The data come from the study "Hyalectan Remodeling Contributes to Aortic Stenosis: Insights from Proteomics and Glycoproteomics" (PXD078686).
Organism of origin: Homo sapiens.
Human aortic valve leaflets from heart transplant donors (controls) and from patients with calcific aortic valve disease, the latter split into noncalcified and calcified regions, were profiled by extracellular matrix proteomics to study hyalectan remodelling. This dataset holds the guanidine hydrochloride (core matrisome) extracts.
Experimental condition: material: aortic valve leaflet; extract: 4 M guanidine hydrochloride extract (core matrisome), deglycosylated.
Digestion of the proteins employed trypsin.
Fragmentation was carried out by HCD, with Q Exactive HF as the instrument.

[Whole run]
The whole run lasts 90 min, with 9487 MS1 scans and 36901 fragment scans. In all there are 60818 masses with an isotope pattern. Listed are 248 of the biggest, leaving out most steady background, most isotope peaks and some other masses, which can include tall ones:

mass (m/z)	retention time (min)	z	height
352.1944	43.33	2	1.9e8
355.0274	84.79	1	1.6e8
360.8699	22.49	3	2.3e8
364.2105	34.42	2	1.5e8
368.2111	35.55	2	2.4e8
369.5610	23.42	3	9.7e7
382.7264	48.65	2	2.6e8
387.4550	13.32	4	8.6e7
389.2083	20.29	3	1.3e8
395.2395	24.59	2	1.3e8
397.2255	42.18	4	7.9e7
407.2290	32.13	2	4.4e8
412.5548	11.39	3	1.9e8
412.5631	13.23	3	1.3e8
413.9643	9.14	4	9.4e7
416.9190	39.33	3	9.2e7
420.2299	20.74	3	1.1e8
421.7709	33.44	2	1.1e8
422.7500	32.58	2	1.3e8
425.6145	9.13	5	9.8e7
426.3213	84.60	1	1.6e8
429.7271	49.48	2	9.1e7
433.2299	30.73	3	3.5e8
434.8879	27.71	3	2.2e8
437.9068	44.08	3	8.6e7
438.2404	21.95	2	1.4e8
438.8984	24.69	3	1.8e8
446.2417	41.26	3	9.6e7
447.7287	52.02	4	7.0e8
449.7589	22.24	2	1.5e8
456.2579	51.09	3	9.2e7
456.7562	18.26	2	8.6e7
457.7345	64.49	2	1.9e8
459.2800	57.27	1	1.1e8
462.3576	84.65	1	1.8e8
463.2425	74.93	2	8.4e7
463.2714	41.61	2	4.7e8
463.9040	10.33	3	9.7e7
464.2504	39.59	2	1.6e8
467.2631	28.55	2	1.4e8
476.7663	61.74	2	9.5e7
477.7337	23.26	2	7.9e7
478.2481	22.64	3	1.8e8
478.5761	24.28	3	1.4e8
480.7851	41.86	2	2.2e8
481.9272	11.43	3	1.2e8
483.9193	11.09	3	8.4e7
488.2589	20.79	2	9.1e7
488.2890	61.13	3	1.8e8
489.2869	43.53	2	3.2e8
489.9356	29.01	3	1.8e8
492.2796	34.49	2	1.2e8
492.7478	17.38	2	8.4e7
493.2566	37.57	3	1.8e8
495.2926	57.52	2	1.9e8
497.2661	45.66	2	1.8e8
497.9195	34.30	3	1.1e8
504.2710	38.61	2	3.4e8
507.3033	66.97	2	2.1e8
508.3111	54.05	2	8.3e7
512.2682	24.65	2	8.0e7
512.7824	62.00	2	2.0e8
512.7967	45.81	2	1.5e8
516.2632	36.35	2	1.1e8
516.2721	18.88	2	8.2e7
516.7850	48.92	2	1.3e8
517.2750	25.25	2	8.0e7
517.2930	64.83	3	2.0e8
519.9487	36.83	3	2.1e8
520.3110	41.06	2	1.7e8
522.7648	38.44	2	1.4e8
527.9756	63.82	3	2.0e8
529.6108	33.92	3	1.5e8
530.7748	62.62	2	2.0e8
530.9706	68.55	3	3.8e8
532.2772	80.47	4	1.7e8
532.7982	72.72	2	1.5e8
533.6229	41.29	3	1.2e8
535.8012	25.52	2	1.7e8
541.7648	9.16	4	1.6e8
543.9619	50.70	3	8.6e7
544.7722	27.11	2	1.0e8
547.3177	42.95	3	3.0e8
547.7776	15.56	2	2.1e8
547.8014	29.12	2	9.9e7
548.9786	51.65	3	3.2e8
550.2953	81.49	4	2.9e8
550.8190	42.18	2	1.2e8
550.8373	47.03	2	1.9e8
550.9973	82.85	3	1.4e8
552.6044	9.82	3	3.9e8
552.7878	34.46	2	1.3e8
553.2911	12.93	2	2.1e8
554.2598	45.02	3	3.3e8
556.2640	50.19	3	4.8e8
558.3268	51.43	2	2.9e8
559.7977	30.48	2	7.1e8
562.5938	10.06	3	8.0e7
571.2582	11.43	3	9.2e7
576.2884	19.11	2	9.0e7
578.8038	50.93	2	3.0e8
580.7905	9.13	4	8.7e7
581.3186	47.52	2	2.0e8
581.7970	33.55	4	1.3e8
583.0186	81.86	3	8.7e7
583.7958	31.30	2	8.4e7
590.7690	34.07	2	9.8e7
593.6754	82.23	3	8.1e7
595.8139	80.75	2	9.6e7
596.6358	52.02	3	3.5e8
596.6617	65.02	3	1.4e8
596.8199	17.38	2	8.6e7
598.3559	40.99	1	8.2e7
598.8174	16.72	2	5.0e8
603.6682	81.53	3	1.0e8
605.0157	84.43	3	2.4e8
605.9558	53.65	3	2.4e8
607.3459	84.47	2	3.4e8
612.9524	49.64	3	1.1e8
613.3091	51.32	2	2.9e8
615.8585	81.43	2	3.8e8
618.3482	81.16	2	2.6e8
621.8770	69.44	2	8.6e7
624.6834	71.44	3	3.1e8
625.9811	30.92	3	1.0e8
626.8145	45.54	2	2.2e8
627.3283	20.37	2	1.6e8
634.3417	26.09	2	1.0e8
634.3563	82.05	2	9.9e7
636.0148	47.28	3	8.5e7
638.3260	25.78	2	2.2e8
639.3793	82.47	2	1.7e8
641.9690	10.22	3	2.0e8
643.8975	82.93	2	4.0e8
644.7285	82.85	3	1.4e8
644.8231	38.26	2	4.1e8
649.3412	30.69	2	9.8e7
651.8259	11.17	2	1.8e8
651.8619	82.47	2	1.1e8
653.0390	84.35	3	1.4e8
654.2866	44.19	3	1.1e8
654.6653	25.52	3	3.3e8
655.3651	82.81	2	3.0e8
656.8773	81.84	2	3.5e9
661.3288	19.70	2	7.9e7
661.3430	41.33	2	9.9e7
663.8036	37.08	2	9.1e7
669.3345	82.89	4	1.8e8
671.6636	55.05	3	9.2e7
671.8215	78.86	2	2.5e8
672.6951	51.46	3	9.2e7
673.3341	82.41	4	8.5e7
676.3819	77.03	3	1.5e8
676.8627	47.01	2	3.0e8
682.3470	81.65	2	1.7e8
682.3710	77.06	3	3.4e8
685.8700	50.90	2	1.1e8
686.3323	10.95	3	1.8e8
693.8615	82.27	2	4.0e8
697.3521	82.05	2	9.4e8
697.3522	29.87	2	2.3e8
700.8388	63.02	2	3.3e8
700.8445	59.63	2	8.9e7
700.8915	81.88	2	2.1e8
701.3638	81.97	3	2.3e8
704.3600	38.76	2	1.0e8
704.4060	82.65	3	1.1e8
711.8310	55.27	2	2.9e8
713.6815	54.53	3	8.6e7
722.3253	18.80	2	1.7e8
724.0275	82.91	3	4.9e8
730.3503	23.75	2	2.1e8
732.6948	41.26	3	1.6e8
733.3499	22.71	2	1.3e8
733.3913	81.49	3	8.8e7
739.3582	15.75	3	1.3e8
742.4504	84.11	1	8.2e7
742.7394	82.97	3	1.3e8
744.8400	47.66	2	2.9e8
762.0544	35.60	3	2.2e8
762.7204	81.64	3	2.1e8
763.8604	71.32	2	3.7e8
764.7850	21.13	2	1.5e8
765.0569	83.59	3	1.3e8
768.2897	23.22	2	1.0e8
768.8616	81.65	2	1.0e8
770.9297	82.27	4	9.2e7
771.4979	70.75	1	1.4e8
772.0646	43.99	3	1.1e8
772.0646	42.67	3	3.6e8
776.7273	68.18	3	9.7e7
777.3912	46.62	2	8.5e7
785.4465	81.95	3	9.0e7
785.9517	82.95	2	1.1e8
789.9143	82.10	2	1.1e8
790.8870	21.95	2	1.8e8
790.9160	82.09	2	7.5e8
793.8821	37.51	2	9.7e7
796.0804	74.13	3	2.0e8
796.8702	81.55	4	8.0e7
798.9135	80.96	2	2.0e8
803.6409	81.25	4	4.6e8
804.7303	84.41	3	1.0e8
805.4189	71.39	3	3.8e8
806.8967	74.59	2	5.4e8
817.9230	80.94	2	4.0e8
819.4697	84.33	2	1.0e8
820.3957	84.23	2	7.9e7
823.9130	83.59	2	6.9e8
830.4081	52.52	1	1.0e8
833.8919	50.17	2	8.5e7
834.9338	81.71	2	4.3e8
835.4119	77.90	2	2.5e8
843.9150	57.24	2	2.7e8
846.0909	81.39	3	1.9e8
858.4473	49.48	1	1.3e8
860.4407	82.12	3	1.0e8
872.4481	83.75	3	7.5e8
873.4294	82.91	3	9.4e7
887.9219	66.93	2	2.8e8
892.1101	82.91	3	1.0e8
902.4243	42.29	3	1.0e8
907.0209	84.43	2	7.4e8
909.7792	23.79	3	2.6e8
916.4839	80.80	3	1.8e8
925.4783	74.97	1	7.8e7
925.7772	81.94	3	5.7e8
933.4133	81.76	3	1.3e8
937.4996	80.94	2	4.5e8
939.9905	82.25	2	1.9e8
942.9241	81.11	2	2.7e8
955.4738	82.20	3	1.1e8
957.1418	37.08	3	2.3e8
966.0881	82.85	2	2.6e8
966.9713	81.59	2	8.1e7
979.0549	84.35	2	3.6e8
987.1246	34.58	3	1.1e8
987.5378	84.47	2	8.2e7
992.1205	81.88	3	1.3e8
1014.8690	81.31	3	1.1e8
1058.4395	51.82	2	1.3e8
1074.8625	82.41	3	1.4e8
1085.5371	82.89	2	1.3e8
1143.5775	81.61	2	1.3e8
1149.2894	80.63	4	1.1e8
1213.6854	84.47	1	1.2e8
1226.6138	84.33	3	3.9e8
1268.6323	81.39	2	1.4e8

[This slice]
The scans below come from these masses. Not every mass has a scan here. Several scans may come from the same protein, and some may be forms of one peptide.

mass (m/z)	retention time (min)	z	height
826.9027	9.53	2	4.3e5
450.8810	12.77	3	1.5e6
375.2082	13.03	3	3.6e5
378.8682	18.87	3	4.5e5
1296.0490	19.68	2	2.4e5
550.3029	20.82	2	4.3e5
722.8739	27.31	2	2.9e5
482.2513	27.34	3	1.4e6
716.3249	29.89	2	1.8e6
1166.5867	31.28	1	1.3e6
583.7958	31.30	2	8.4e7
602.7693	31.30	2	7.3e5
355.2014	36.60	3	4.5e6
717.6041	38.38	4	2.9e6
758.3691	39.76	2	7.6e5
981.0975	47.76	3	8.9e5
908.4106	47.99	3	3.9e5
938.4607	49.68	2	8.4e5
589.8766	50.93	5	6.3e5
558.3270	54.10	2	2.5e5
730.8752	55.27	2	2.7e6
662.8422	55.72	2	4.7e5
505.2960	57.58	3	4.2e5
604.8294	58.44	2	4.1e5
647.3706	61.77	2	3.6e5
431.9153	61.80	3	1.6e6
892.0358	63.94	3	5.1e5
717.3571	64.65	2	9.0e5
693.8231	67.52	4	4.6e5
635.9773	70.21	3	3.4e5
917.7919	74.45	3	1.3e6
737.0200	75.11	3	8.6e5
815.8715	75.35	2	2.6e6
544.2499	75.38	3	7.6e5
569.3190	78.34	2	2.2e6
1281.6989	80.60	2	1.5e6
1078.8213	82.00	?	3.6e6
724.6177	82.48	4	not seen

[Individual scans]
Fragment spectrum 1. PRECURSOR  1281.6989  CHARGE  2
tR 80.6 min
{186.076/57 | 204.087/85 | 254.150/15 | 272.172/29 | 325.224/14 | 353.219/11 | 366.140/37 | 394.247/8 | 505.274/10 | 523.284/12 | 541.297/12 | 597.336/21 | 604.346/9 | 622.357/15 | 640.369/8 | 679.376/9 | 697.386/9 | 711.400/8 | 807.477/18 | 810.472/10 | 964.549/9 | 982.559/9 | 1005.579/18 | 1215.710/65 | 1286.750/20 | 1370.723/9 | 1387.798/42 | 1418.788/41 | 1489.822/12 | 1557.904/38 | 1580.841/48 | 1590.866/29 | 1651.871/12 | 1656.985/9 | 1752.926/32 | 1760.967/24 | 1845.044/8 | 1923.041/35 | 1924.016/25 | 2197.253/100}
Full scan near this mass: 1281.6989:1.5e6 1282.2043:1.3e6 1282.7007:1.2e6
Matched peaks: y2 at 272.172, y5 at 597.336, y7 at 807.477, y9 at 1005.579, y11 at 1215.710, y12 at 1286.750, y13 at 1387.798, y15 at 1557.904, y16 at 1656.985, y18 at 1845.044, b3 at 254.150, b4 at 353.219, b6 at 541.297, b7 at 640.369, b8 at 697.386, b9 at 810.472, b11 at 982.559, b6-H2O at 523.284, b7-H2O at 622.357, b8-H2O at 679.376, b11-H2O at 964.549, a4 at 325.224, HexNAc-H2O oxonium at 186.076, HexNAc oxonium at 204.087, HexHexNAc oxonium at 366.140, Y0 at 2197.253
Suggested sequence: VGPVSTVGITAPLPTPLPVEPR with O-linked sugar of composition HexNAc1Hex1 (+365.132 Da) (unlocalised)
ID confidence: fairly confident
Other contenders: none

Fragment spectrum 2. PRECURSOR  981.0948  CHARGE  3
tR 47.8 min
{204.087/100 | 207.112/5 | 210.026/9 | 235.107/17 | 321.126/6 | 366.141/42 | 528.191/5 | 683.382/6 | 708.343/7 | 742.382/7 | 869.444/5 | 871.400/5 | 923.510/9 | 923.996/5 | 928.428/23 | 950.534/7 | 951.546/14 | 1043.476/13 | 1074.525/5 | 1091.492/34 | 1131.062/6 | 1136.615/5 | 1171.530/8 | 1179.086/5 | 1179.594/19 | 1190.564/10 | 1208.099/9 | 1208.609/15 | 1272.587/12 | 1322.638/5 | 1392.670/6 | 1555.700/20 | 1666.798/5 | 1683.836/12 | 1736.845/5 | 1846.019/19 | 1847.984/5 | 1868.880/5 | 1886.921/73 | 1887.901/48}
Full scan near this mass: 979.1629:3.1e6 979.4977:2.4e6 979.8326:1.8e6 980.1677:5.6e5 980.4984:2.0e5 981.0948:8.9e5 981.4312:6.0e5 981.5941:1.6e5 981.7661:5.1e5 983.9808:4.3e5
Matched peaks: y5 at 742.382, y8 at 1043.476, y9 at 1171.530, y10 at 1272.587, HexNAc oxonium at 204.087, HexHexNAc oxonium at 366.141, Hex2HexNAc oxonium at 528.191, Y0 at 1683.836, Y1 at 1886.921
Suggested sequence: LAN[Glycan:HexNAc3Hex4]LTQGEDQYYLR
ID confidence: fairly confident
Other contenders: none

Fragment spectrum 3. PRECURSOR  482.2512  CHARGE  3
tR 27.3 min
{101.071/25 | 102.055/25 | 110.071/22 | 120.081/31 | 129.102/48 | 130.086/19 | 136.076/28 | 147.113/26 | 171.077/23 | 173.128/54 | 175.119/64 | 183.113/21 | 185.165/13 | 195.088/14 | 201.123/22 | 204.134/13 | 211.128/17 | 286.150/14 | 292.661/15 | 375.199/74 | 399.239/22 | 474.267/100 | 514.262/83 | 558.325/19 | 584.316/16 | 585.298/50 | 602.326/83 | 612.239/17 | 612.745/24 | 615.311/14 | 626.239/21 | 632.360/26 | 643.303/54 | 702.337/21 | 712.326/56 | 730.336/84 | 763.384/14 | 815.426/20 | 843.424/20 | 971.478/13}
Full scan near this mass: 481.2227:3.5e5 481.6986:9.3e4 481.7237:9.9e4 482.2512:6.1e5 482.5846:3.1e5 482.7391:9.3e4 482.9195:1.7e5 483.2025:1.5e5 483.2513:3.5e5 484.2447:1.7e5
Matched peaks: y1 at 175.119, y3 at 375.199, y4 at 474.267, y5 at 602.326, b2 at 286.150, b3 at 399.239, b4 at 514.262, b5 at 643.303, b6 at 730.336, b7 at 843.424, b8 at 971.478, y5-H2O at 584.316, y5-NH3 at 585.298, y5-H2O^2+ at 292.661, b6-H2O at 712.326, a5 at 615.311, a6 at 702.337, a7 at 815.426, int(SL-CO) at 173.128, int(SL-H2O) at 183.113, int(SL) at 201.123, imm(Q) at 101.071, imm(E) at 102.055
Suggested sequence: RELDESLQVAER
ID confidence: confident
Other contenders: none

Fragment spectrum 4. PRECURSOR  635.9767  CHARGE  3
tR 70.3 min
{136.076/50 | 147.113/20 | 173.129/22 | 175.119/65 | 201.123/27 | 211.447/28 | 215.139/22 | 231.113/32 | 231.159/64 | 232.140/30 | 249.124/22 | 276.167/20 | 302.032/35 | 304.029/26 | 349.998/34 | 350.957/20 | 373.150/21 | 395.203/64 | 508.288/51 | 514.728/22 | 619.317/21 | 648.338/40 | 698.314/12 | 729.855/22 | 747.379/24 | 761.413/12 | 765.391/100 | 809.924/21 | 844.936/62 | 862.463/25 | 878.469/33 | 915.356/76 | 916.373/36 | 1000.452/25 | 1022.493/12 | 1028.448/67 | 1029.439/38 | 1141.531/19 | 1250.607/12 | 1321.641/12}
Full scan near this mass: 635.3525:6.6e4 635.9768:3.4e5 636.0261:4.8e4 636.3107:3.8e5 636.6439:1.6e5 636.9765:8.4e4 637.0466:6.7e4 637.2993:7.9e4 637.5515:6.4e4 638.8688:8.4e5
Matched peaks: y1 at 175.119, y2 at 232.140, y3 at 395.203, y4 at 508.288, y6 at 765.391, y7 at 878.469, y14^2+ at 844.936, b8 at 915.356, b9 at 1028.448, b9^2+ at 514.728, b10 at 1141.531, y5-NH3 at 619.317, y6-H2O at 747.379, a9 at 1000.452, imm(Y) at 136.076
Suggested sequence: GC[Carbamidomethyl]ADRPEELLEQLYGR
ID confidence: confident
Other contenders: none

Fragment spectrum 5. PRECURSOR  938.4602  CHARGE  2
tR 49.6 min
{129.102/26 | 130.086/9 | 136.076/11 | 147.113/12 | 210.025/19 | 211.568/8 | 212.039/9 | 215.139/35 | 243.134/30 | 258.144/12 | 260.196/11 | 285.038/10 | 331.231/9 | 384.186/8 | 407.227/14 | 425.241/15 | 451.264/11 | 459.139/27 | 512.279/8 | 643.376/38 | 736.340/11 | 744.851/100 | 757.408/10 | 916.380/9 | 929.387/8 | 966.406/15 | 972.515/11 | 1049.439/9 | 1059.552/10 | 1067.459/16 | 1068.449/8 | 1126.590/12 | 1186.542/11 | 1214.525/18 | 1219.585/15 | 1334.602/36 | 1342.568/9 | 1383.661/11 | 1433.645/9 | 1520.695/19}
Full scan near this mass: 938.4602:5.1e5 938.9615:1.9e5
Matched peaks: y2 at 260.196, y3 at 331.231, y6 at 643.376, y7 at 757.408, y9 at 972.515, y10 at 1059.552, y11 at 1219.585, y12 at 1334.602, y13 at 1433.645, y14 at 1520.695, b2 at 243.134, b4-H2O at 425.241, a2 at 215.139, int(PSQA) at 384.186, int(PSQAK) at 512.279
Suggested sequence: EILSVDC[Carbamidomethyl]STNNPSQAKL
ID confidence: confident
Other contenders: none

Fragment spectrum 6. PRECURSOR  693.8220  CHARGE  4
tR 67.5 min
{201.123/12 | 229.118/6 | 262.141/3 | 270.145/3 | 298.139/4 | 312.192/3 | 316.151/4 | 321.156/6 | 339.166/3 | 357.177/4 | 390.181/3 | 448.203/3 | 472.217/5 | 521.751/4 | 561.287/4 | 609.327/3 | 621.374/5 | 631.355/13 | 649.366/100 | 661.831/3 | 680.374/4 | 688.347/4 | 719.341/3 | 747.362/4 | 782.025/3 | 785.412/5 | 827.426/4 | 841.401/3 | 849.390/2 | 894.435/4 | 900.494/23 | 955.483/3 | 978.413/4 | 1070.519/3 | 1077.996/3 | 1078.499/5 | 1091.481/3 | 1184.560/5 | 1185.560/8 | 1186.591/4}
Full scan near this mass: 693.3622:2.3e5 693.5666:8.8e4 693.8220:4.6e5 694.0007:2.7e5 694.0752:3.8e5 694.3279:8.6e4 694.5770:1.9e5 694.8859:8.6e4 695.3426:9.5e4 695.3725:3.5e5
Matched peaks: y3 at 390.181, y8 at 978.413, y9 at 1091.481, y19^3+ at 782.025, b2 at 229.118, b3 at 316.151, b7 at 785.412, b14^2+ at 841.401, b18^2+ at 1070.519, b3-H2O at 298.139, a2 at 201.123
Suggested sequence: IDSLLENDRQQTHMLDVMQDHFS
ID confidence: fairly confident
Other contenders: none

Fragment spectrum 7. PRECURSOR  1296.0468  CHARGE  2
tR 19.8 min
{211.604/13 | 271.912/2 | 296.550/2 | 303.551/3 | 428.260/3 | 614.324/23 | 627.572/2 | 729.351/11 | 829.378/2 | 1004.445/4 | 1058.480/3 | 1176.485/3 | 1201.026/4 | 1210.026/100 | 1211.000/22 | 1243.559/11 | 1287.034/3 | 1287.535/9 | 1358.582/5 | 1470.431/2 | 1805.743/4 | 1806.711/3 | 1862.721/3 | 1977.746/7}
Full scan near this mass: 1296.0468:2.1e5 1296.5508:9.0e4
Matched peaks: y4 at 428.260, y6 at 614.324, y7 at 729.351, y12 at 1243.559, y13 at 1358.582, y20^2+ at 1004.445, y25^2+ at 1210.026, b20 at 1862.721, b21 at 1977.746, y25-H2O^2+ at 1201.026, parent-H2O^2+ at 1287.034, parent-NH3^2+ at 1287.535
Suggested sequence: GDP[Oxidation]GPSGPP[Oxidation]GPP[Oxidation]GDDGERGDDGEVGPR
ID confidence: doubtful
Other contenders: none

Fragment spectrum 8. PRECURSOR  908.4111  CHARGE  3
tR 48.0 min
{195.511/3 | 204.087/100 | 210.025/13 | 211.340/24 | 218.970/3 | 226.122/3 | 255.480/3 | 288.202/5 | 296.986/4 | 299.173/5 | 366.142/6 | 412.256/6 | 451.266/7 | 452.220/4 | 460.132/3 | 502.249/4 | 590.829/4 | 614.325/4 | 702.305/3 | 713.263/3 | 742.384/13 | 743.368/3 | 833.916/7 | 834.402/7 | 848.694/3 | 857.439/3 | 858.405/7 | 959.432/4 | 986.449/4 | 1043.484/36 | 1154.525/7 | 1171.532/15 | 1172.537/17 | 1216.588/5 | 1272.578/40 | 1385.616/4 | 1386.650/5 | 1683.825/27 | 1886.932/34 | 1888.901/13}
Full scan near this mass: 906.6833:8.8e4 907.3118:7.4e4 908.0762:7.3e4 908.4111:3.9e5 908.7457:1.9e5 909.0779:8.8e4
Matched peaks: y2 at 288.202, y3 at 451.266, y4 at 614.325, y5 at 742.384, y7 at 986.449, y8 at 1043.484, y9 at 1171.532, y10 at 1272.578, b3 at 299.173, b4 at 412.256, y9-NH3 at 1154.525, HexNAc oxonium at 204.087, HexHexNAc oxonium at 366.142, Y0 at 1683.825, Y1 at 1886.932, y9 13C at 1172.537
Suggested sequence: LANLTQGEDQYYLR carrying about 1038 Da of N-glycan of unsettled composition, taking the precursor as the M+1 isotope peak
ID confidence: fairly confident
Other contenders: none

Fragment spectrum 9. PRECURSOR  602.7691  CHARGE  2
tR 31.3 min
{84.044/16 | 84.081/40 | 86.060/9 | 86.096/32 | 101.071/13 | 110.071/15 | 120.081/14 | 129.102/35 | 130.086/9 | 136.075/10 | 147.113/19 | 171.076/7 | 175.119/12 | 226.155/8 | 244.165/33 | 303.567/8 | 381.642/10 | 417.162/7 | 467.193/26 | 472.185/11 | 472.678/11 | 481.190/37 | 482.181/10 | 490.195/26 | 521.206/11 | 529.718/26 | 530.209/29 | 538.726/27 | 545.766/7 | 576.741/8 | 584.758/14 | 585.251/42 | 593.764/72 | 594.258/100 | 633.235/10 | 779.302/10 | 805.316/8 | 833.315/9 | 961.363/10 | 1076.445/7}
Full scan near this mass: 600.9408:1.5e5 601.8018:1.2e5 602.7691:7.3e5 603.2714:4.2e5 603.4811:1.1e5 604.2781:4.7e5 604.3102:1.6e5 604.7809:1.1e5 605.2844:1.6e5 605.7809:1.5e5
Matched peaks: y1 at 147.113, y2 at 244.165, b7 at 833.315, b8 at 961.363, y1-H2O at 129.102, y1-NH3 at 130.086, y2-H2O at 226.155, a1 at 101.071, a7 at 805.316, parent-H2O^2+ at 593.764, parent-NH3^2+ at 594.258, imm(Q-NH3) at 84.044, imm(K-NH3) at 84.081, imm(F) at 120.081, imm(Y) at 136.075
Suggested sequence: QGYFVEAQPK with a calcium ion in place of two protons (+37.947 Da) (unlocalised)
ID confidence: tentative
Other contenders: none

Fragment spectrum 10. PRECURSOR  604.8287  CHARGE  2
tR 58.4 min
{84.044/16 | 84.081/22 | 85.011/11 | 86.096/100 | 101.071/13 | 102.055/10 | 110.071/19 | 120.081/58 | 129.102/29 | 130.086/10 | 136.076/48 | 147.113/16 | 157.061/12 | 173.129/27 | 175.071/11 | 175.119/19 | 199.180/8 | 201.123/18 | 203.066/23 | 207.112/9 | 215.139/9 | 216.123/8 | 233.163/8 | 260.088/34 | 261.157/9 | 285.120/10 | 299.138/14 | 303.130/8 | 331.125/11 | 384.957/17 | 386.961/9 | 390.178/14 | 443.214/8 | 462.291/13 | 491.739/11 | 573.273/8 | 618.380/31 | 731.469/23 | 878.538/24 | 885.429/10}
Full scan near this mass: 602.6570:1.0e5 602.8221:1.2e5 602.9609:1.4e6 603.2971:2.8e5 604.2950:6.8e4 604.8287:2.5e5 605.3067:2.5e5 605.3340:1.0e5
Matched peaks: y1 at 147.113, y4 at 462.291, y6 at 618.380, y7 at 731.469, y8 at 878.538, b2 at 203.066, b3 at 260.088, b4 at 331.125, y1-H2O at 129.102, y1-NH3 at 130.086, b6-H2O at 573.273, a2 at 175.071, a4 at 303.130, int(VT-CO) at 173.129, int(VT) at 201.123, int(TL) at 215.139, int(FL-CO) at 233.163, int(FL) at 261.157, imm(K-NH3) at 84.081, imm(L/I) at 86.096, imm(F) at 120.081
Suggested sequence: SDGAFLGVTTLK
ID confidence: confident
Other contenders: none

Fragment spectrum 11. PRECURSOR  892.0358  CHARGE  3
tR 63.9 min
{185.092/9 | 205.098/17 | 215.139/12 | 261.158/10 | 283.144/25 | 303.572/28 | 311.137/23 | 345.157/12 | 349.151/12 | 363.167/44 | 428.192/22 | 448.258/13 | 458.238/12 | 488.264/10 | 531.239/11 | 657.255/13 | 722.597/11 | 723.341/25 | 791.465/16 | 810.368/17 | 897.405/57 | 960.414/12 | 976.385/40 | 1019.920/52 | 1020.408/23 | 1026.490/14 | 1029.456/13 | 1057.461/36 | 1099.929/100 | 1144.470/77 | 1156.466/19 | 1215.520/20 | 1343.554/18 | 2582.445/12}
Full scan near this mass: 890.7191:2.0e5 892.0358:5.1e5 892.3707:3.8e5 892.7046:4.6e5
Matched peaks: y6 at 723.341, y7 at 810.368, y8 at 897.405, y9 at 1057.461, y10 at 1144.470, y11 at 1215.520, y12 at 1343.554, y17^2+ at 976.385, y18^2+ at 1019.920, y19^2+ at 1099.929, y20^2+ at 1156.466, b2 at 205.098, b4 at 363.167, b4-H2O at 345.157, b5-H2O at 458.238, int(TI) at 215.139
Suggested sequence: FGGTIC[Carbamidomethyl]SGDIWDQASC[Carbamidomethyl]SSSTTC[Carbamidomethyl]VR with a sodium ion in place of a proton (+21.982 Da); the site is not settled
ID confidence: fairly confident
Other contenders: none

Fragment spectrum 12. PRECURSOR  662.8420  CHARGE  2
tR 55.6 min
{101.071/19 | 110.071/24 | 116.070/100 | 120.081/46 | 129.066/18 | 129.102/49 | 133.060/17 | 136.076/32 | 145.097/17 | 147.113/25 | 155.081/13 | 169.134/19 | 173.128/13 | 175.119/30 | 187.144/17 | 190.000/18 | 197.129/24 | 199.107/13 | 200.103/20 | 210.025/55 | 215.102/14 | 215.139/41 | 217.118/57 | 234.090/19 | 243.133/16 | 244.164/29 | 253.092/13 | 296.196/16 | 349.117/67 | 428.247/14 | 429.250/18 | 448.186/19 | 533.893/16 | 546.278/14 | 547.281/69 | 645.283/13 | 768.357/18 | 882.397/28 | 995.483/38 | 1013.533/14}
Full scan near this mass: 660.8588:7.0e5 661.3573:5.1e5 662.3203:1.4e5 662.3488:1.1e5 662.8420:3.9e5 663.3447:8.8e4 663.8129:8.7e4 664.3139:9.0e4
Matched peaks: y1 at 116.070, y2 at 217.118, b7 at 768.357, b8 at 882.397, b9 at 995.483, y2-H2O at 199.107, b10-NH3^2+ at 546.278, imm(H) at 110.071
Suggested sequence: ESVTDHVNLITP
ID confidence: leaning
Other contenders: none

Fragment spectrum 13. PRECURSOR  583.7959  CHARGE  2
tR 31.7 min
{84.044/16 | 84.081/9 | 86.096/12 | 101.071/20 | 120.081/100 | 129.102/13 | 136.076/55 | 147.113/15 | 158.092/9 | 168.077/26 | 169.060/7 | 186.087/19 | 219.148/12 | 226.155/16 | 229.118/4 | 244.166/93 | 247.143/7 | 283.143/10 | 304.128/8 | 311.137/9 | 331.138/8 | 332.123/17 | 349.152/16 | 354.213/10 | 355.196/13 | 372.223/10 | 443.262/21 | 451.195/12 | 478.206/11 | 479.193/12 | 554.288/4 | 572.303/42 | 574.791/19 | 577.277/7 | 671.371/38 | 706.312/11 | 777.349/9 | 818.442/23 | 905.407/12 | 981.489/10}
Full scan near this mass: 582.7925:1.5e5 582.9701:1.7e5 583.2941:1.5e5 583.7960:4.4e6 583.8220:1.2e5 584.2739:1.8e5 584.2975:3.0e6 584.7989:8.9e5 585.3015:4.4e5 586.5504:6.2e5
Matched peaks: y1 at 147.113, y2 at 244.166, y3 at 372.223, y4 at 443.262, y5 at 572.303, y6 at 671.371, y7 at 818.442, b2 at 186.087, b3 at 349.152, y1-H2O at 129.102, y2-H2O at 226.155, y3-H2O at 354.213, y3-NH3 at 355.196, y5-H2O at 554.288, b2-H2O at 168.077, b2-NH3 at 169.060, b3-H2O at 331.138, b3-NH3 at 332.123, b4-H2O at 478.206, b4-NH3 at 479.193, b5-H2O at 577.277, b6-H2O at 706.312, b7-H2O at 777.349, b8-H2O at 905.407, a1 at 101.071, a2 at 158.092, parent-H2O^2+ at 574.791, int(FV-CO) at 219.148, int(VE) at 229.118, int(FV) at 247.143, int(YF-CO) at 283.143, int(YF) at 311.137, imm(E-H2O) at 84.044, imm(K-NH3) at 84.081, imm(F) at 120.081, imm(Y) at 136.076
Suggested sequence: QGYFVEAQPK
ID confidence: confident
Other contenders: none

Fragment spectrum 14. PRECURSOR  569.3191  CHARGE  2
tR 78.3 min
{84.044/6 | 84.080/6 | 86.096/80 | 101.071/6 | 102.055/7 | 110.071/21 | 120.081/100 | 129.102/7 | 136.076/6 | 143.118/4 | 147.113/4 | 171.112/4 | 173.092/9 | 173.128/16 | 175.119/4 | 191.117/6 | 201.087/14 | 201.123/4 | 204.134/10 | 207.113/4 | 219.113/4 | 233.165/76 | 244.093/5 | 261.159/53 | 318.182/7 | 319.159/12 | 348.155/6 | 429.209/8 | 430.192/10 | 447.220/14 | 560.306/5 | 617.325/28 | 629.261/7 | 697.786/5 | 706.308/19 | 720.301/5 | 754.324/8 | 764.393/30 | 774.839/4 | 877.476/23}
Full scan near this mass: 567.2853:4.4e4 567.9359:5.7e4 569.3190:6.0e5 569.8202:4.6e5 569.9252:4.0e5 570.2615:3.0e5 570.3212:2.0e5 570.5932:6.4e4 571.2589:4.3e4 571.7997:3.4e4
Matched peaks: y1 at 147.113, y2 at 204.134, y3 at 319.159, y4 at 447.220, y5 at 560.306, y6 at 617.325, y7 at 764.393, y8 at 877.476, b2 at 261.159, y1-H2O at 129.102, y4-H2O at 429.209, y4-NH3 at 430.192, a2 at 233.165, int(GI-CO) at 143.118, int(GI) at 171.112, int(QD) at 244.093, int(LFG) at 318.182, imm(Q-NH3) at 84.044, imm(K-NH3) at 84.080, imm(L/I) at 86.096, imm(Q) at 101.071, imm(F) at 120.081
Suggested sequence: FLLFGIQDGK
ID confidence: confident
Other contenders: none

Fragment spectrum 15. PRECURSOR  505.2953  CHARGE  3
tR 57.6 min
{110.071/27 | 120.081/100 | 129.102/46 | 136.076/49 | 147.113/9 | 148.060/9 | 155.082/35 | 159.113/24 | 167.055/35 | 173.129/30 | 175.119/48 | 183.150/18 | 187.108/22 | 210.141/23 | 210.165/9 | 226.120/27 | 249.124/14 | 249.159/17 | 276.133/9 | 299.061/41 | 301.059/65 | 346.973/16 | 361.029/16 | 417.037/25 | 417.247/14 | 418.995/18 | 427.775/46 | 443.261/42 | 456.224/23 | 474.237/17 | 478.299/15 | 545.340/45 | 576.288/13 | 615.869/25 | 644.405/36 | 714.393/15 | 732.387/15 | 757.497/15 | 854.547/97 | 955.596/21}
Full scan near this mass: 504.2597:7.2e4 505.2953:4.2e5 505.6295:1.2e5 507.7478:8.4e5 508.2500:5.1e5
Matched peaks: y1 at 175.119, y3 at 417.247, y4 at 545.340, y5 at 644.405, y6 at 757.497, y7 at 854.547, y7^2+ at 427.775, y8 at 955.596, y8^2+ at 478.299, y11^2+ at 615.869, y12^3+ at 443.261, b2 at 187.108, a2 at 159.113, int(PG) at 155.082, int(PGA) at 226.120, int(FT) at 249.124, int(GAF) at 276.133, int(PGAFT) at 474.237, imm(F) at 120.081
Suggested sequence: VSPGAFTPLVKLER
ID confidence: confident
Other contenders: none

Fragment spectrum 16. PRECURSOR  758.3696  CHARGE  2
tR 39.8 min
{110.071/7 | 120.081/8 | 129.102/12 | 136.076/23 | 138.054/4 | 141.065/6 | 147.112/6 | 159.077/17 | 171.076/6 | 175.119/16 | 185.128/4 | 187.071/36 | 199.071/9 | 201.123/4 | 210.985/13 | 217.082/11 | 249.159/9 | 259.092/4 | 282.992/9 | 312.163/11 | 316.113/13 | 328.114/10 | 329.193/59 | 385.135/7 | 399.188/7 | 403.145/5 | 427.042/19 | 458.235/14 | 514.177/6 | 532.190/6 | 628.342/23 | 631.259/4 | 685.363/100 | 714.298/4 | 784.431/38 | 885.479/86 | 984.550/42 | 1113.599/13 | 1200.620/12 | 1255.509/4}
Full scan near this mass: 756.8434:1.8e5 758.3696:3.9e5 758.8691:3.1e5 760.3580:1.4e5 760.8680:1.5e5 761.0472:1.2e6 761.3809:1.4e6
Matched peaks: y1 at 175.119, y3 at 329.193, y4 at 458.235, y6 at 628.342, y7 at 685.363, y8 at 784.431, y9 at 885.479, y10 at 984.550, y11 at 1113.599, y12 at 1200.620, b2 at 187.071, b3 at 316.113, b4 at 403.145, b5 at 532.190, b6 at 631.259, y3-NH3 at 312.163, b4-H2O at 385.135, b5-H2O at 514.177, b7-H2O at 714.298, a2 at 159.077, int(ES-H2O) at 199.071, int(VT) at 201.123, int(ES) at 217.082, int(EE) at 259.092
Suggested sequence: GEESEVTVGGLEPGR
ID confidence: confident
Other contenders: none

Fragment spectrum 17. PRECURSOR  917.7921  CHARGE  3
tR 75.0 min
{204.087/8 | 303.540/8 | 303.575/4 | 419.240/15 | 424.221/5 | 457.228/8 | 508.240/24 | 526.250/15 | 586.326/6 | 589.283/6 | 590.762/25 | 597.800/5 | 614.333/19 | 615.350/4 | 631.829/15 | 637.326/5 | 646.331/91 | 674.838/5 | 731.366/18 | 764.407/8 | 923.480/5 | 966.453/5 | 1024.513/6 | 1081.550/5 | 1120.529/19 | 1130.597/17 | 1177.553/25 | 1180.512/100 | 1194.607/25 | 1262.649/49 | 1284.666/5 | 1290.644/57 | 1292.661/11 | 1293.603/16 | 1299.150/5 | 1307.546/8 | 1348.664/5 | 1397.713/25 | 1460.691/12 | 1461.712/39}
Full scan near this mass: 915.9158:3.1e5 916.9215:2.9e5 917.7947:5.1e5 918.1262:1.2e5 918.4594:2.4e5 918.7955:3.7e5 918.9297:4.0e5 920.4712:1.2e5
Matched peaks: y3 at 419.240, y7 at 923.480, y8 at 1024.513, y9 at 1081.550, y10 at 1194.607, y10^2+ at 597.800, y11^2+ at 646.331, y12 at 1348.664, y12^2+ at 674.838, y13 at 1461.712, y13^2+ at 731.366, y25^2+ at 1299.150, b8 at 764.407, b12 at 1120.529, b13 at 1177.553, b13^2+ at 589.283, b14 at 1290.644, b16 at 1460.691, y10-CH4SO at 1130.597, y11-CH4SO^2+ at 614.333, y11-H2O^2+ at 637.326, y12-CH4SO at 1284.666, y13-CH4SO at 1397.713, a14 at 1262.649
Suggested sequence: GPP[Oxidation]GRP[Oxidation]GLP[Oxidation]GADGLP[Oxidation]GPP[Oxidation]GTMLM[Oxidation]LPFR
ID confidence: doubtful
Other contenders: GPP[Oxidation]GRP[Oxidation]GLP[Oxidation]GADGLP[Oxidation]GPP[Oxidation]GTM[Oxidation]LMLPFR [doubtful]

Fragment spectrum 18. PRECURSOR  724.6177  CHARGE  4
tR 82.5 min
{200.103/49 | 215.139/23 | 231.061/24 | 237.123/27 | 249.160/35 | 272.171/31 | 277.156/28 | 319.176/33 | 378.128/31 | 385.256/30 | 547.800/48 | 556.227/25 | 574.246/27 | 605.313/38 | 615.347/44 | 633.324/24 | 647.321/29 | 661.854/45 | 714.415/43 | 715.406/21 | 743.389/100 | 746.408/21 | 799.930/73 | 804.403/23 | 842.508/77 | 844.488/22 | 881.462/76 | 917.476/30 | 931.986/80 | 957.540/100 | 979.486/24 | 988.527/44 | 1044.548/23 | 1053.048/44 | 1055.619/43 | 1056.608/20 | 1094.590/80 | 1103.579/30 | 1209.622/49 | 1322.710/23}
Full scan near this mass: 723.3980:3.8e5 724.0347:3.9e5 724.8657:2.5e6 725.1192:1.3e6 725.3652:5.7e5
Matched peaks: y2 at 272.171, y3 at 385.256, y5 at 615.347, y6 at 714.415, y7 at 842.508, y8 at 957.540, y9 at 1094.590, y9^2+ at 547.800, y10 at 1209.622, y10^2+ at 605.313, y11 at 1322.710, y11^2+ at 661.854, y12^2+ at 743.389, y13^2+ at 799.930, y14^2+ at 881.462, y15^2+ at 931.986, y16^2+ at 988.527, y17^2+ at 1053.048, y18^2+ at 1103.579, b3 at 200.103, int(LT) at 215.139, int(DD) at 231.061, int(YL-CO) at 249.160, int(YL) at 277.156, int(FDD) at 378.128
Suggested sequence: AGAFDDLTELTYLYLDHN[Deamidated]KVTELPR
ID confidence: confident
Other contenders: none

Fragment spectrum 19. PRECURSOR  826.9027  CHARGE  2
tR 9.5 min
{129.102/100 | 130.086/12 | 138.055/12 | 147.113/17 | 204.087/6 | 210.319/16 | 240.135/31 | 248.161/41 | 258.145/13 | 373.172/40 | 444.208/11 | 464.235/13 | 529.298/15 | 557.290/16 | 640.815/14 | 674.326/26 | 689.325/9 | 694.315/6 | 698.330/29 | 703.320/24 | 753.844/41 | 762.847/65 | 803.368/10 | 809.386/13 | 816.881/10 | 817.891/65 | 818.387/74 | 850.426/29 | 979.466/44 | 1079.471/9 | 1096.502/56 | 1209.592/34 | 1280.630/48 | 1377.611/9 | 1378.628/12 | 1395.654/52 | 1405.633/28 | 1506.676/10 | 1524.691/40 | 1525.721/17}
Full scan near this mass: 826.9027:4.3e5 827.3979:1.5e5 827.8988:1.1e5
Matched peaks: y1 at 147.113, y2 at 248.161, y4 at 464.235, y7 at 850.426, y8 at 979.466, b2 at 258.145, b3 at 373.172, b4 at 444.208, b5 at 557.290, y1-H2O at 129.102, y1-NH3 at 130.086, b2-H2O at 240.135, a5 at 529.298, parent-NH3^2+ at 816.881
Suggested sequence: KEDALNETRESETK with an M+3 precursor
ID confidence: tentative
Other contenders: KEDALN[Deamidated]ETRESETK with an M+2 precursor [tentative]

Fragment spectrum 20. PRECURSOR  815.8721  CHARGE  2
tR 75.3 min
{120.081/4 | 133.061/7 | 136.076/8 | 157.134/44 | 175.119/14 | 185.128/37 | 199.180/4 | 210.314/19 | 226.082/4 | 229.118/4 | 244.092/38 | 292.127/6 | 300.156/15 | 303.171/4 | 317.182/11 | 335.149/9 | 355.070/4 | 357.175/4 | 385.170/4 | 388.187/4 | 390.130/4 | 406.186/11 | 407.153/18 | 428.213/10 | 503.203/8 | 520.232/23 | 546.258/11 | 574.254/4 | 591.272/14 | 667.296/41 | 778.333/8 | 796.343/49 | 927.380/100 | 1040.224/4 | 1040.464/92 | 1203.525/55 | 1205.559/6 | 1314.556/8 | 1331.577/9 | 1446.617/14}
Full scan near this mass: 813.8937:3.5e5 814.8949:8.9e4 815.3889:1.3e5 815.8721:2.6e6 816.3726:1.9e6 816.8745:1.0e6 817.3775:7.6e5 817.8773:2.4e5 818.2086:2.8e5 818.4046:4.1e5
Matched peaks: y1 at 175.119, y2 at 335.149, y3 at 406.186, y4 at 520.232, y5 at 667.296, y6 at 796.343, y7 at 927.380, y8 at 1040.464, y9 at 1203.525, y10 at 1331.577, y11 at 1446.617, b2 at 185.128, b3 at 300.156, b4 at 428.213, b5 at 591.272, y4-NH3 at 503.203, y6-H2O at 778.333, y10-NH3 at 1314.556, b5-NH3 at 574.254, a2 at 157.134, int(LD) at 229.118, int(DQ) at 244.092, int(QY) at 292.127, int(LDQ) at 357.175, int(DQY) at 407.153, imm(F) at 120.081, imm(Y) at 136.076
Suggested sequence: ALDQYLMEFNAC[Carbamidomethyl]R
ID confidence: confident
Other contenders: none

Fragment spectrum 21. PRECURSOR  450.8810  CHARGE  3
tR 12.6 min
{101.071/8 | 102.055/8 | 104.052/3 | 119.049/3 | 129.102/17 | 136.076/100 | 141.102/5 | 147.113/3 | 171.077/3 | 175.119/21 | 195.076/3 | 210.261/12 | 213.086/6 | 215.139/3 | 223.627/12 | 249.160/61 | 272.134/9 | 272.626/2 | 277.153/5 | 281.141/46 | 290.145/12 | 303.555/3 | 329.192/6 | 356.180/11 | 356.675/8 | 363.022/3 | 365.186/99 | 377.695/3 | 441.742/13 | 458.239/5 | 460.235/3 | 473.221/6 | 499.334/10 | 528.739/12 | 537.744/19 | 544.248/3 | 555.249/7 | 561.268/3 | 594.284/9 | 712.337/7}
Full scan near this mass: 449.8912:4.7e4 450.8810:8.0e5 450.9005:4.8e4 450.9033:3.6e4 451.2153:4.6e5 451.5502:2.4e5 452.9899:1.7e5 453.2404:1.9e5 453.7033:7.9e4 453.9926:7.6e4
Matched peaks: y1 at 175.119, y2 at 290.145, y3^2+ at 223.627, y4 at 561.268, y4^2+ at 281.141, y6^2+ at 365.186, y8^2+ at 473.221, y9^2+ at 537.744, y10^2+ at 594.284, b2 at 277.153, y2-H2O at 272.134, y4-NH3 at 544.248, y4-NH3^2+ at 272.626, y6-NH3 at 712.337, y6-H2O^2+ at 356.180, y6-NH3^2+ at 356.675, y9-H2O^2+ at 528.739, a2 at 249.160, int(DP) at 213.086, int(PAN[Deamidated]RD) at 555.249, imm(E) at 102.055, imm(Y) at 136.076
Suggested sequence: YIETDPAN[Deamidated]RDR
ID confidence: confident
Other contenders: none

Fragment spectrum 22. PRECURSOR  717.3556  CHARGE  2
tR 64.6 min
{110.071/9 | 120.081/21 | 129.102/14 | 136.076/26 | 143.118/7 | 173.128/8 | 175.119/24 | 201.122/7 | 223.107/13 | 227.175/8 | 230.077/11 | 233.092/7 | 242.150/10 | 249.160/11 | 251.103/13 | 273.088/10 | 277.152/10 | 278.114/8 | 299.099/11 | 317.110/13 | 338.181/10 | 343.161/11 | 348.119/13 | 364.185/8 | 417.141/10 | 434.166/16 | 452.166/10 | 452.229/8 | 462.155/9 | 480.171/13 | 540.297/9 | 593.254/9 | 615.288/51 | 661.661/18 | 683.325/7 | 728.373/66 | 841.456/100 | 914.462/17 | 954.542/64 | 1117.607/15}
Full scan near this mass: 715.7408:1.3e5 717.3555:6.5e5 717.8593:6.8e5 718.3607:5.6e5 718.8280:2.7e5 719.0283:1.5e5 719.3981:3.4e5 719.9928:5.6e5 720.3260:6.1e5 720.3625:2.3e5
Matched peaks: y1 at 175.119, y2 at 338.181, y3 at 452.229, y4 at 615.288, y5 at 728.373, y6 at 841.456, y7 at 954.542, y8 at 1117.607, b3 at 230.077, b4 at 317.110, b5 at 480.171, b6 at 593.254, b4-H2O at 299.099, b5-H2O at 462.155, int(SY-CO) at 223.107, int(II) at 227.175, int(SY-H2O) at 233.092, int(YI-CO) at 249.160, int(SY) at 251.103, int(YI) at 277.152, int(YN) at 278.114, int(SYI) at 364.185, imm(Y) at 136.076
Suggested sequence: GGDSYIILYNYR
ID confidence: confident
Other contenders: none

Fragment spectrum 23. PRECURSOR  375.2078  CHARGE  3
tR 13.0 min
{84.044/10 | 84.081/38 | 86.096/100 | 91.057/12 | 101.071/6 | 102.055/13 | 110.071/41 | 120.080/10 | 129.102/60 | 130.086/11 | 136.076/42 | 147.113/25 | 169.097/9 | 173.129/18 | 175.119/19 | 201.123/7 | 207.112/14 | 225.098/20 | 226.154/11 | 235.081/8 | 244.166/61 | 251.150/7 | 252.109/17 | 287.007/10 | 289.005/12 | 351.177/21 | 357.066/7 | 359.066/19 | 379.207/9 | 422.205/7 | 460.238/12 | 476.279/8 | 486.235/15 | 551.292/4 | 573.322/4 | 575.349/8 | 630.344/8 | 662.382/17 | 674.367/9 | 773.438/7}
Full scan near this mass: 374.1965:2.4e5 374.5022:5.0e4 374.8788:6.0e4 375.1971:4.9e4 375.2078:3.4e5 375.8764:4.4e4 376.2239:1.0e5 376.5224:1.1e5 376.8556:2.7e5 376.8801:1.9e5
Matched peaks: y1 at 147.113, y2 at 244.166, y4 at 460.238, y5 at 573.322, y6 at 674.367, y7 at 773.438, b3 at 351.177, b5 at 551.292, y1-H2O at 129.102, y1-NH3 at 130.086, y2-H2O at 226.154, int(VT-CO) at 173.129, int(VT) at 201.123, int(NH) at 252.109, imm(K-NH3) at 84.081, imm(L/I) at 86.096, imm(H) at 110.071
Suggested sequence: VNHVTLSQ[Deamidated]PK
ID confidence: confident
Other contenders: none

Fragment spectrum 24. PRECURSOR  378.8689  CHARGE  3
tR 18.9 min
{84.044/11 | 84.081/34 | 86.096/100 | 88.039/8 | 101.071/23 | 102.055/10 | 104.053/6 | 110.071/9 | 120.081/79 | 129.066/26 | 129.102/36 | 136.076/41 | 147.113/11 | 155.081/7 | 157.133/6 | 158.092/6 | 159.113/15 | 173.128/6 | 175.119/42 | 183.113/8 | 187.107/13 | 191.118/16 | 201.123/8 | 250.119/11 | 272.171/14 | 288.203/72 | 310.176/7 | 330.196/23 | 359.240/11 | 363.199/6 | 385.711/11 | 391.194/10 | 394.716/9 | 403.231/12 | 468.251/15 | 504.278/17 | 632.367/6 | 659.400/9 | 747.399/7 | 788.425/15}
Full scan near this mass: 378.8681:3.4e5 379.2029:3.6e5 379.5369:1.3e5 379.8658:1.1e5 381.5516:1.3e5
Matched peaks: y1 at 175.119, y2 at 288.203, y3 at 403.231, y6^2+ at 330.196, y7 at 788.425, y7^2+ at 394.716, y8^2+ at 468.251, b2 at 129.066, y1-NH3 at 158.092, y7-H2O^2+ at 385.711, a2 at 101.071, imm(K-NH3) at 84.081, imm(L/I) at 86.096, imm(D) at 88.039, imm(F) at 120.081
Suggested sequence: AGAFQ[Deamidated]GAKDLR
ID confidence: confident
Other contenders: none

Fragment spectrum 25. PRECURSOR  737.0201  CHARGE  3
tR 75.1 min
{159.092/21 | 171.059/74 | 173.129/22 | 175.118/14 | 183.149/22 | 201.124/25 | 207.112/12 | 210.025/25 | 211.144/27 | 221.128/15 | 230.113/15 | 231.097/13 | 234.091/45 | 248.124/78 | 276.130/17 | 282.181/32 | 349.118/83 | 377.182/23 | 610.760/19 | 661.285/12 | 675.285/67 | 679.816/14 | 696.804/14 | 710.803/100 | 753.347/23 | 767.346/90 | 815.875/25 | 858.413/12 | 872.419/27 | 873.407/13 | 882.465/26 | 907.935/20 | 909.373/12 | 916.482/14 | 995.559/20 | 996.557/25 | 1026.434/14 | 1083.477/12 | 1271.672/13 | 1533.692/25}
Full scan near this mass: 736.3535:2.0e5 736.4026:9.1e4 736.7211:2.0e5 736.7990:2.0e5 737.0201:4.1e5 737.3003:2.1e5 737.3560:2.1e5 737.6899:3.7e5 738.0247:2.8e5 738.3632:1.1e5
Matched peaks: y2 at 248.124, b9 at 1026.434, b10 at 1083.477, b11^2+ at 610.760, b12^2+ at 675.285, b13^2+ at 710.803, b14 at 1533.692, b14^2+ at 767.346, b15^2+ at 815.875, b16^2+ at 872.419, b17^2+ at 907.935, y2-H2O at 230.113, y2-NH3 at 231.097, y3-H2O at 377.182, b8-H2O at 909.373, int(LP-CO) at 183.149, int(LP) at 211.144, int(ALP) at 282.181
Suggested sequence: KGDTFSC[Carbamidomethyl]MVGHEALPLAFTQ
ID confidence: confident
Other contenders: none

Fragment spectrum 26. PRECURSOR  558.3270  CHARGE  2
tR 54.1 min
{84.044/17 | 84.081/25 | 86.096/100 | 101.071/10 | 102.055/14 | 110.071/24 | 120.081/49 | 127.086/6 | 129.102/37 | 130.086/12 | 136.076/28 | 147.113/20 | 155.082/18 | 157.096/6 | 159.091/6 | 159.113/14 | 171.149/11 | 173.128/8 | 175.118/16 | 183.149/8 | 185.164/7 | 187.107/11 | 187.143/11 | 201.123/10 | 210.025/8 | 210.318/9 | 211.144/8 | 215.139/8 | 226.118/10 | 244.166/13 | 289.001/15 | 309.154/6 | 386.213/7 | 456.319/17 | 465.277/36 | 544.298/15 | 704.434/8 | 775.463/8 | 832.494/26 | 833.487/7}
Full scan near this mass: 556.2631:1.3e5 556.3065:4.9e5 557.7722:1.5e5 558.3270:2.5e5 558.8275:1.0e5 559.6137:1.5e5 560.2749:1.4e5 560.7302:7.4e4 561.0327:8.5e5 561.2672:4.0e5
Compared with scan 15, this peptide measures about 398.22 Da lighter. Shared peaks include scan 15's b2. Moved by the same mass: scan 15's y4 to 147.113 (y1 here), y7 to 456.319 (y4 here).
Matched peaks: y1 at 147.113, y4 at 456.319, y6 at 704.434, y7 at 775.463, y8 at 832.494, y9^2+ at 465.277, b2 at 187.107, y1-H2O at 129.102, y1-NH3 at 130.086, a2 at 159.113, int(PG-CO) at 127.086, int(PG) at 155.082, int(PL-CO) at 183.149, int(PL) at 211.144, int(PGA) at 226.118, imm(K-NH3) at 84.081, imm(L/I) at 86.096, imm(F) at 120.081
Suggested sequence: VSPGAFTPLVK
ID confidence: confident
Other contenders: none

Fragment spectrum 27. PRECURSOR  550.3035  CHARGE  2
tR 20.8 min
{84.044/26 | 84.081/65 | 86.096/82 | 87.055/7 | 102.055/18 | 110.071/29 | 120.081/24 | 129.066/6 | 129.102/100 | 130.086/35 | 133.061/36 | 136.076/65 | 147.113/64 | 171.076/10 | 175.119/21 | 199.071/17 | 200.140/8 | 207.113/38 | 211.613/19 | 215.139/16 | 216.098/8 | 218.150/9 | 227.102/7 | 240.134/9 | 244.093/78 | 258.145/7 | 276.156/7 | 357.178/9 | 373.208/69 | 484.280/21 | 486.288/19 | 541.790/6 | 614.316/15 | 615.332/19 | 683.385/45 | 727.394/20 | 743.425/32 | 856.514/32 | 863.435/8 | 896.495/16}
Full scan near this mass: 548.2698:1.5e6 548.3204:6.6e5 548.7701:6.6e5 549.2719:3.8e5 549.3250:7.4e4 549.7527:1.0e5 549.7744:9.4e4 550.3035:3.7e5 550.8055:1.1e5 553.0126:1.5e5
Matched peaks: y1 at 147.113, y2 at 276.156, y3 at 373.208, y4 at 486.288, y5 at 615.332, y6 at 743.425, y7 at 856.514, b2 at 244.093, b3 at 357.178, b5 at 614.316, b6 at 727.394, y1-H2O at 129.102, y1-NH3 at 130.086, y2-H2O at 258.145, y8-NH3^2+ at 484.280, a2 at 216.098, parent-NH3^2+ at 541.790, int(PE) at 227.102, imm(E-H2O) at 84.044, imm(K-NH3) at 84.081, imm(L/I) at 86.096, imm(E) at 102.055
Suggested sequence: N[Deamidated]QLKELPEK
ID confidence: tentative
Other contenders: NQ[Deamidated]LKELPEK [doubtful]

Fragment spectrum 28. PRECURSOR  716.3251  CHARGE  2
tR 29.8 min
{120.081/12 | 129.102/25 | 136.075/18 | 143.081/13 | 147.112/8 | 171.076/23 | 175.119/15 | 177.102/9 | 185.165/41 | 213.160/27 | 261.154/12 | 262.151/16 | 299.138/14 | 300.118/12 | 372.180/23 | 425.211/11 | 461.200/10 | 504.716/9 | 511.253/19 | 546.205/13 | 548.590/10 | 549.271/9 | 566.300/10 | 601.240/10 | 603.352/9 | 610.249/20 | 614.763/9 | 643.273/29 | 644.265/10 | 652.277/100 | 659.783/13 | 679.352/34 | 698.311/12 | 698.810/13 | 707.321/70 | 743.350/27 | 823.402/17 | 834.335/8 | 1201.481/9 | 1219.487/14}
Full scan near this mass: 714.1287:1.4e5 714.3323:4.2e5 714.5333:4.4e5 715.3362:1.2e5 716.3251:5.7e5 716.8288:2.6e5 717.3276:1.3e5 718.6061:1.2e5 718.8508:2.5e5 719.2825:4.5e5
Matched peaks: y1 at 147.112, y3 at 261.154, y5 at 511.253, y11 at 1219.487, y11^2+ at 610.249, y12^2+ at 659.783, b2 at 213.160, y1-H2O at 129.102, y11-H2O at 1201.481, y11-H2O^2+ at 601.240, a2 at 185.165, parent-H2O^2+ at 707.321, imm(Y) at 136.075
Suggested sequence: IVLGQEQDSYGGK + a calcium ion in place of two protons (+37.947 Da) (site open)
ID confidence: tentative
Other contenders: none

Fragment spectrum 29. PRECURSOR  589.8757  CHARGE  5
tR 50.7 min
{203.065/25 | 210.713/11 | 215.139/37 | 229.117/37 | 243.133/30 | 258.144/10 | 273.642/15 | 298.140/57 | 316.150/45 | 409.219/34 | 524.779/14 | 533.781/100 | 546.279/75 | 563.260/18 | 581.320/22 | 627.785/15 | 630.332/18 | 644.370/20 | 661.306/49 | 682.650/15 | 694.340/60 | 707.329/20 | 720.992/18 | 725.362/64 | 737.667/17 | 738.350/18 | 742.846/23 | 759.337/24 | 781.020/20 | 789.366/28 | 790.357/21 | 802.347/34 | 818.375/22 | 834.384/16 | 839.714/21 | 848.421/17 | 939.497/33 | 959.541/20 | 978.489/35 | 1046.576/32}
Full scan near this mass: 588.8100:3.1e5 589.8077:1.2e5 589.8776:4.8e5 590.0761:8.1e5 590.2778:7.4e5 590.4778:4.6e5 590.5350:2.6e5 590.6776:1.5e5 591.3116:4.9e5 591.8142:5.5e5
Matched peaks: y3 at 409.219, y4 at 546.279, y4^2+ at 273.642, y5 at 661.306, y6 at 789.366, y20^3+ at 839.714, b2 at 229.117, b3 at 316.150, b3-H2O at 298.140
Suggested sequence: IDSLLEN[Deamidated]DRQQTHM[Oxidation]LDVMQDHFSR
ID confidence: tentative
Other contenders: IDSLLEN[Deamidated]DRQQTHMLDVM[Oxidation]QDHFSR [doubtful]; IDSLLENDRQQ[Deamidated]THMLDVM[Oxidation]QDHFSR [doubtful]; IDSLLENDRQ[Deamidated]QTHMLDVM[Oxidation]QDHFSR [doubtful]

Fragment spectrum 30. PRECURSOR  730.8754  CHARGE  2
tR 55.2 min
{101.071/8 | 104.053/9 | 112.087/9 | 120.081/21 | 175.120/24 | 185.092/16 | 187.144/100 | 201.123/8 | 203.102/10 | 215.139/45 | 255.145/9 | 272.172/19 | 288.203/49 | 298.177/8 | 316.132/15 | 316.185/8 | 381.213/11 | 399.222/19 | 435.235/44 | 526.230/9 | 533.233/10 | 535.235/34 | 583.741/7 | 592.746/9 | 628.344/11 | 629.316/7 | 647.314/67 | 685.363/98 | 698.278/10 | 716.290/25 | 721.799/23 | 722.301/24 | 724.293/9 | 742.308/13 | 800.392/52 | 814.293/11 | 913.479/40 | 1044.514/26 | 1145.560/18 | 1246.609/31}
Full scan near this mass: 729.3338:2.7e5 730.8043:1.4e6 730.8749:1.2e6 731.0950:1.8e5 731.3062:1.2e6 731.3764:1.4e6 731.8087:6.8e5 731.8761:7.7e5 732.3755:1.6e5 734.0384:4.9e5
Matched peaks: y1 at 175.120, y2 at 288.203, y5 at 628.344, y6 at 685.363, y7 at 800.392, y8 at 913.479, y9 at 1044.514, y10 at 1145.560, y11 at 1246.609, b2 at 215.139, b3 at 316.185, b3-H2O at 298.177, b4-H2O at 399.222, a2 at 187.144, int(TT-H2O) at 185.092, int(TT) at 203.102, imm(Q) at 101.071, imm(M) at 104.053, imm(R-NH3) at 112.087
Suggested sequence: TITTMIDGPQDLR
ID confidence: confident
Other contenders: none

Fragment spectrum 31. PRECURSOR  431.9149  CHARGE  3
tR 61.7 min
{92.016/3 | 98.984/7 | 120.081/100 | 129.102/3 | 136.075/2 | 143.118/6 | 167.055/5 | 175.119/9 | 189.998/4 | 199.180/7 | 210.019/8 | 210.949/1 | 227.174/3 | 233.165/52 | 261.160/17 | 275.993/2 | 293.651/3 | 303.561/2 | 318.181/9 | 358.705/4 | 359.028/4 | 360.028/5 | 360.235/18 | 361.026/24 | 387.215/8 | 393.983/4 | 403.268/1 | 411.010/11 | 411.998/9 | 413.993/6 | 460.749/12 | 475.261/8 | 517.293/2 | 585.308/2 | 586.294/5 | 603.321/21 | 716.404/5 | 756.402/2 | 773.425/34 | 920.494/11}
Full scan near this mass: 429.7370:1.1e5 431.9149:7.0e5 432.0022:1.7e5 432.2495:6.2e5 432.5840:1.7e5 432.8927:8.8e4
Relative to scan 14, this peptide measures about 156.10 Da heavier. Shared peaks include scan 14's b2. Shifted by that mass: that scan's y2 to 360.235 (y3 here), y3 to 475.261 (y4 here), y4 to 603.321 (y5 here), y5 to 716.404 (y6 here), y6 to 773.425 (y7 here).
Matched peaks: y1 at 175.119, y3 at 360.235, y4 at 475.261, y5 at 603.321, y6 at 716.404, y6^2+ at 358.705, y7 at 773.425, y7^2+ at 387.215, y8 at 920.494, y8^2+ at 460.749, y9^2+ at 517.293, b2 at 261.160, y5-H2O at 585.308, y5-NH3 at 586.294, y5-NH3^2+ at 293.651, y7-NH3 at 756.402, a2 at 233.165, int(LL-CO) at 199.180, int(LL) at 227.174, int(LFG) at 318.181, imm(F) at 120.081
Suggested sequence: FLLFGIQDGKR
ID confidence: confident
Other contenders: none

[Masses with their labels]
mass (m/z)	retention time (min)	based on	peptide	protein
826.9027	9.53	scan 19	KEDALNETRESETK with an M+3 precursor (uncertain)	CLU
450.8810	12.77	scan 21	YIETDPAN[Deamidated]RDR	GSN
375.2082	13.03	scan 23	VNHVTLSQ[Deamidated]PK	B2M
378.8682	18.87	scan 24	AGAFQ[Deamidated]GAKDLR	CHAD
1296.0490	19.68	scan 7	GDP[Oxidation]GPSGPP[Oxidation]GPP[Oxidation]GDDGERGDDGEVGPR (only a guess)	COL5A1, if the peptide is right
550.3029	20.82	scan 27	N[Deamidated]QLKELPEK (site uncertain)	DCN
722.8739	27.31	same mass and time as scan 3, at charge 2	RELDESLQVAER	CLU
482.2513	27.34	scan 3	RELDESLQVAER	CLU
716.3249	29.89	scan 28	IVLGQEQDSYGGK with a calcium ion in place of two protons (+37.947 Da); the site is not settled (only a guess)	APCS, if the peptide is right
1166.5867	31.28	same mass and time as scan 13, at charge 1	QGYFVEAQPK	APCS
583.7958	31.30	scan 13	QGYFVEAQPK	APCS
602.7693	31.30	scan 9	QGYFVEAQPK and a calcium ion in place of two protons (+37.947 Da), position not fixed by the fragments (only a guess)	APCS, if the peptide is right
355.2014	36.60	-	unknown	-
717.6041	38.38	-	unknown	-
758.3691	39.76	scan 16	GEESEVTVGGLEPGR	TNXB
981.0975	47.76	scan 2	LAN[Glycan:HexNAc3Hex4]LTQGEDQYYLR	CLU
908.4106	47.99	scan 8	LANLTQGEDQYYLR carrying about 1038 Da of N-glycan of unsettled composition, taking the precursor as the M+1 isotope peak	CLU
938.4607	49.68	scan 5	EILSVDC[Carbamidomethyl]STNNPSQAKL	CLU
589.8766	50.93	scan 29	IDSLLEN[Deamidated]DRQQTHM[Oxidation]LDVMQDHFSR (only a guess)	CLU, if the peptide is right
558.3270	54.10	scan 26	VSPGAFTPLVK	DCN
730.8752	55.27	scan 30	TITTMIDGPQDLR	TNXB
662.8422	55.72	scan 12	ESVTDHVNLITP (uncertain)	APCS, if the peptide is right
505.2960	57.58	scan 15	VSPGAFTPLVKLER	DCN
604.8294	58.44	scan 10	SDGAFLGVTTLK	CHAD
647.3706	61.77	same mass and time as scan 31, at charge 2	FLLFGIQDGKR	TNXB
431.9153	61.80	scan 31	FLLFGIQDGKR	TNXB
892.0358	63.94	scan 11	FGGTIC[Carbamidomethyl]SGDIWDQASC[Carbamidomethyl]SSSTTC[Carbamidomethyl]VR plus a sodium ion in place of a proton (+21.982 Da), site not determined	C8A
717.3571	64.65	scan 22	GGDSYIILYNYR	GSN
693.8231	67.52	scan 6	IDSLLENDRQQTHMLDVMQDHFS	CLU
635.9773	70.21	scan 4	GC[Carbamidomethyl]ADRPEELLEQLYGR	IL17D
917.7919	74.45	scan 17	GPP[Oxidation]GRP[Oxidation]GLP[Oxidation]GADGLP[Oxidation]GPP[Oxidation]GTMLM[Oxidation]LPFR (only a guess)	COL5A1 (or a close relative), if the peptide is right
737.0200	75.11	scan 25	KGDTFSC[Carbamidomethyl]MVGHEALPLAFTQ	IGHA1
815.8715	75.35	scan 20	ALDQYLMEFNAC[Carbamidomethyl]R	C8A
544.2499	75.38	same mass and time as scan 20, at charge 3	ALDQYLMEFNAC[Carbamidomethyl]R	C8A
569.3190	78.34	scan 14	FLLFGIQDGK	TNXB
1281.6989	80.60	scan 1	VGPVSTVGITAPLPTPLPVEPR, carrying O-linked sugar of composition HexNAc1Hex1 (+365.132 Da) at an undetermined site	TNXB
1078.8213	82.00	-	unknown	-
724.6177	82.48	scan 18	AGAFDDLTELTYLYLDHN[Deamidated]KVTELPR	CHAD

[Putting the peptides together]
- Scans 1, 14, 16, 30 and 31: 5 peptides of Tenascin-X (TNXB, P22105). These scans cover residues 835-847, 1643-1653, 2143-2157 and 3243-3264 of its 4244 residues.
- Scans 2, 3, 5, 6, 8 and 19: 5 peptides of Clusterin (CLU, P10909). These scans cover residues 81-94, 159-181, 307-323, 325-336 and 372-385 of its 449 residues. Scan 29 may belong here too.
- Scans 10, 18 and 24: 3 peptides of Chondroadherin (CHAD, O15335). These scans cover residues 116-140, 164-174 and 260-271 of its 359 residues.
- Scans 11 and 20: 2 peptides of Complement component C8 alpha chain (C8A, P07357). These scans cover residues 69-92 and 486-498 of its 584 residues.
- Scans 15, 26 and 27: 3 peptides of Decorin (DCN, P07585). These scans cover residues 120-133 and 139-147 of its 359 residues.
- Scans 21 and 22: 2 peptides of Gelsolin (GSN, P06396). These scans cover residues 470-481 and 730-740 of its 782 residues.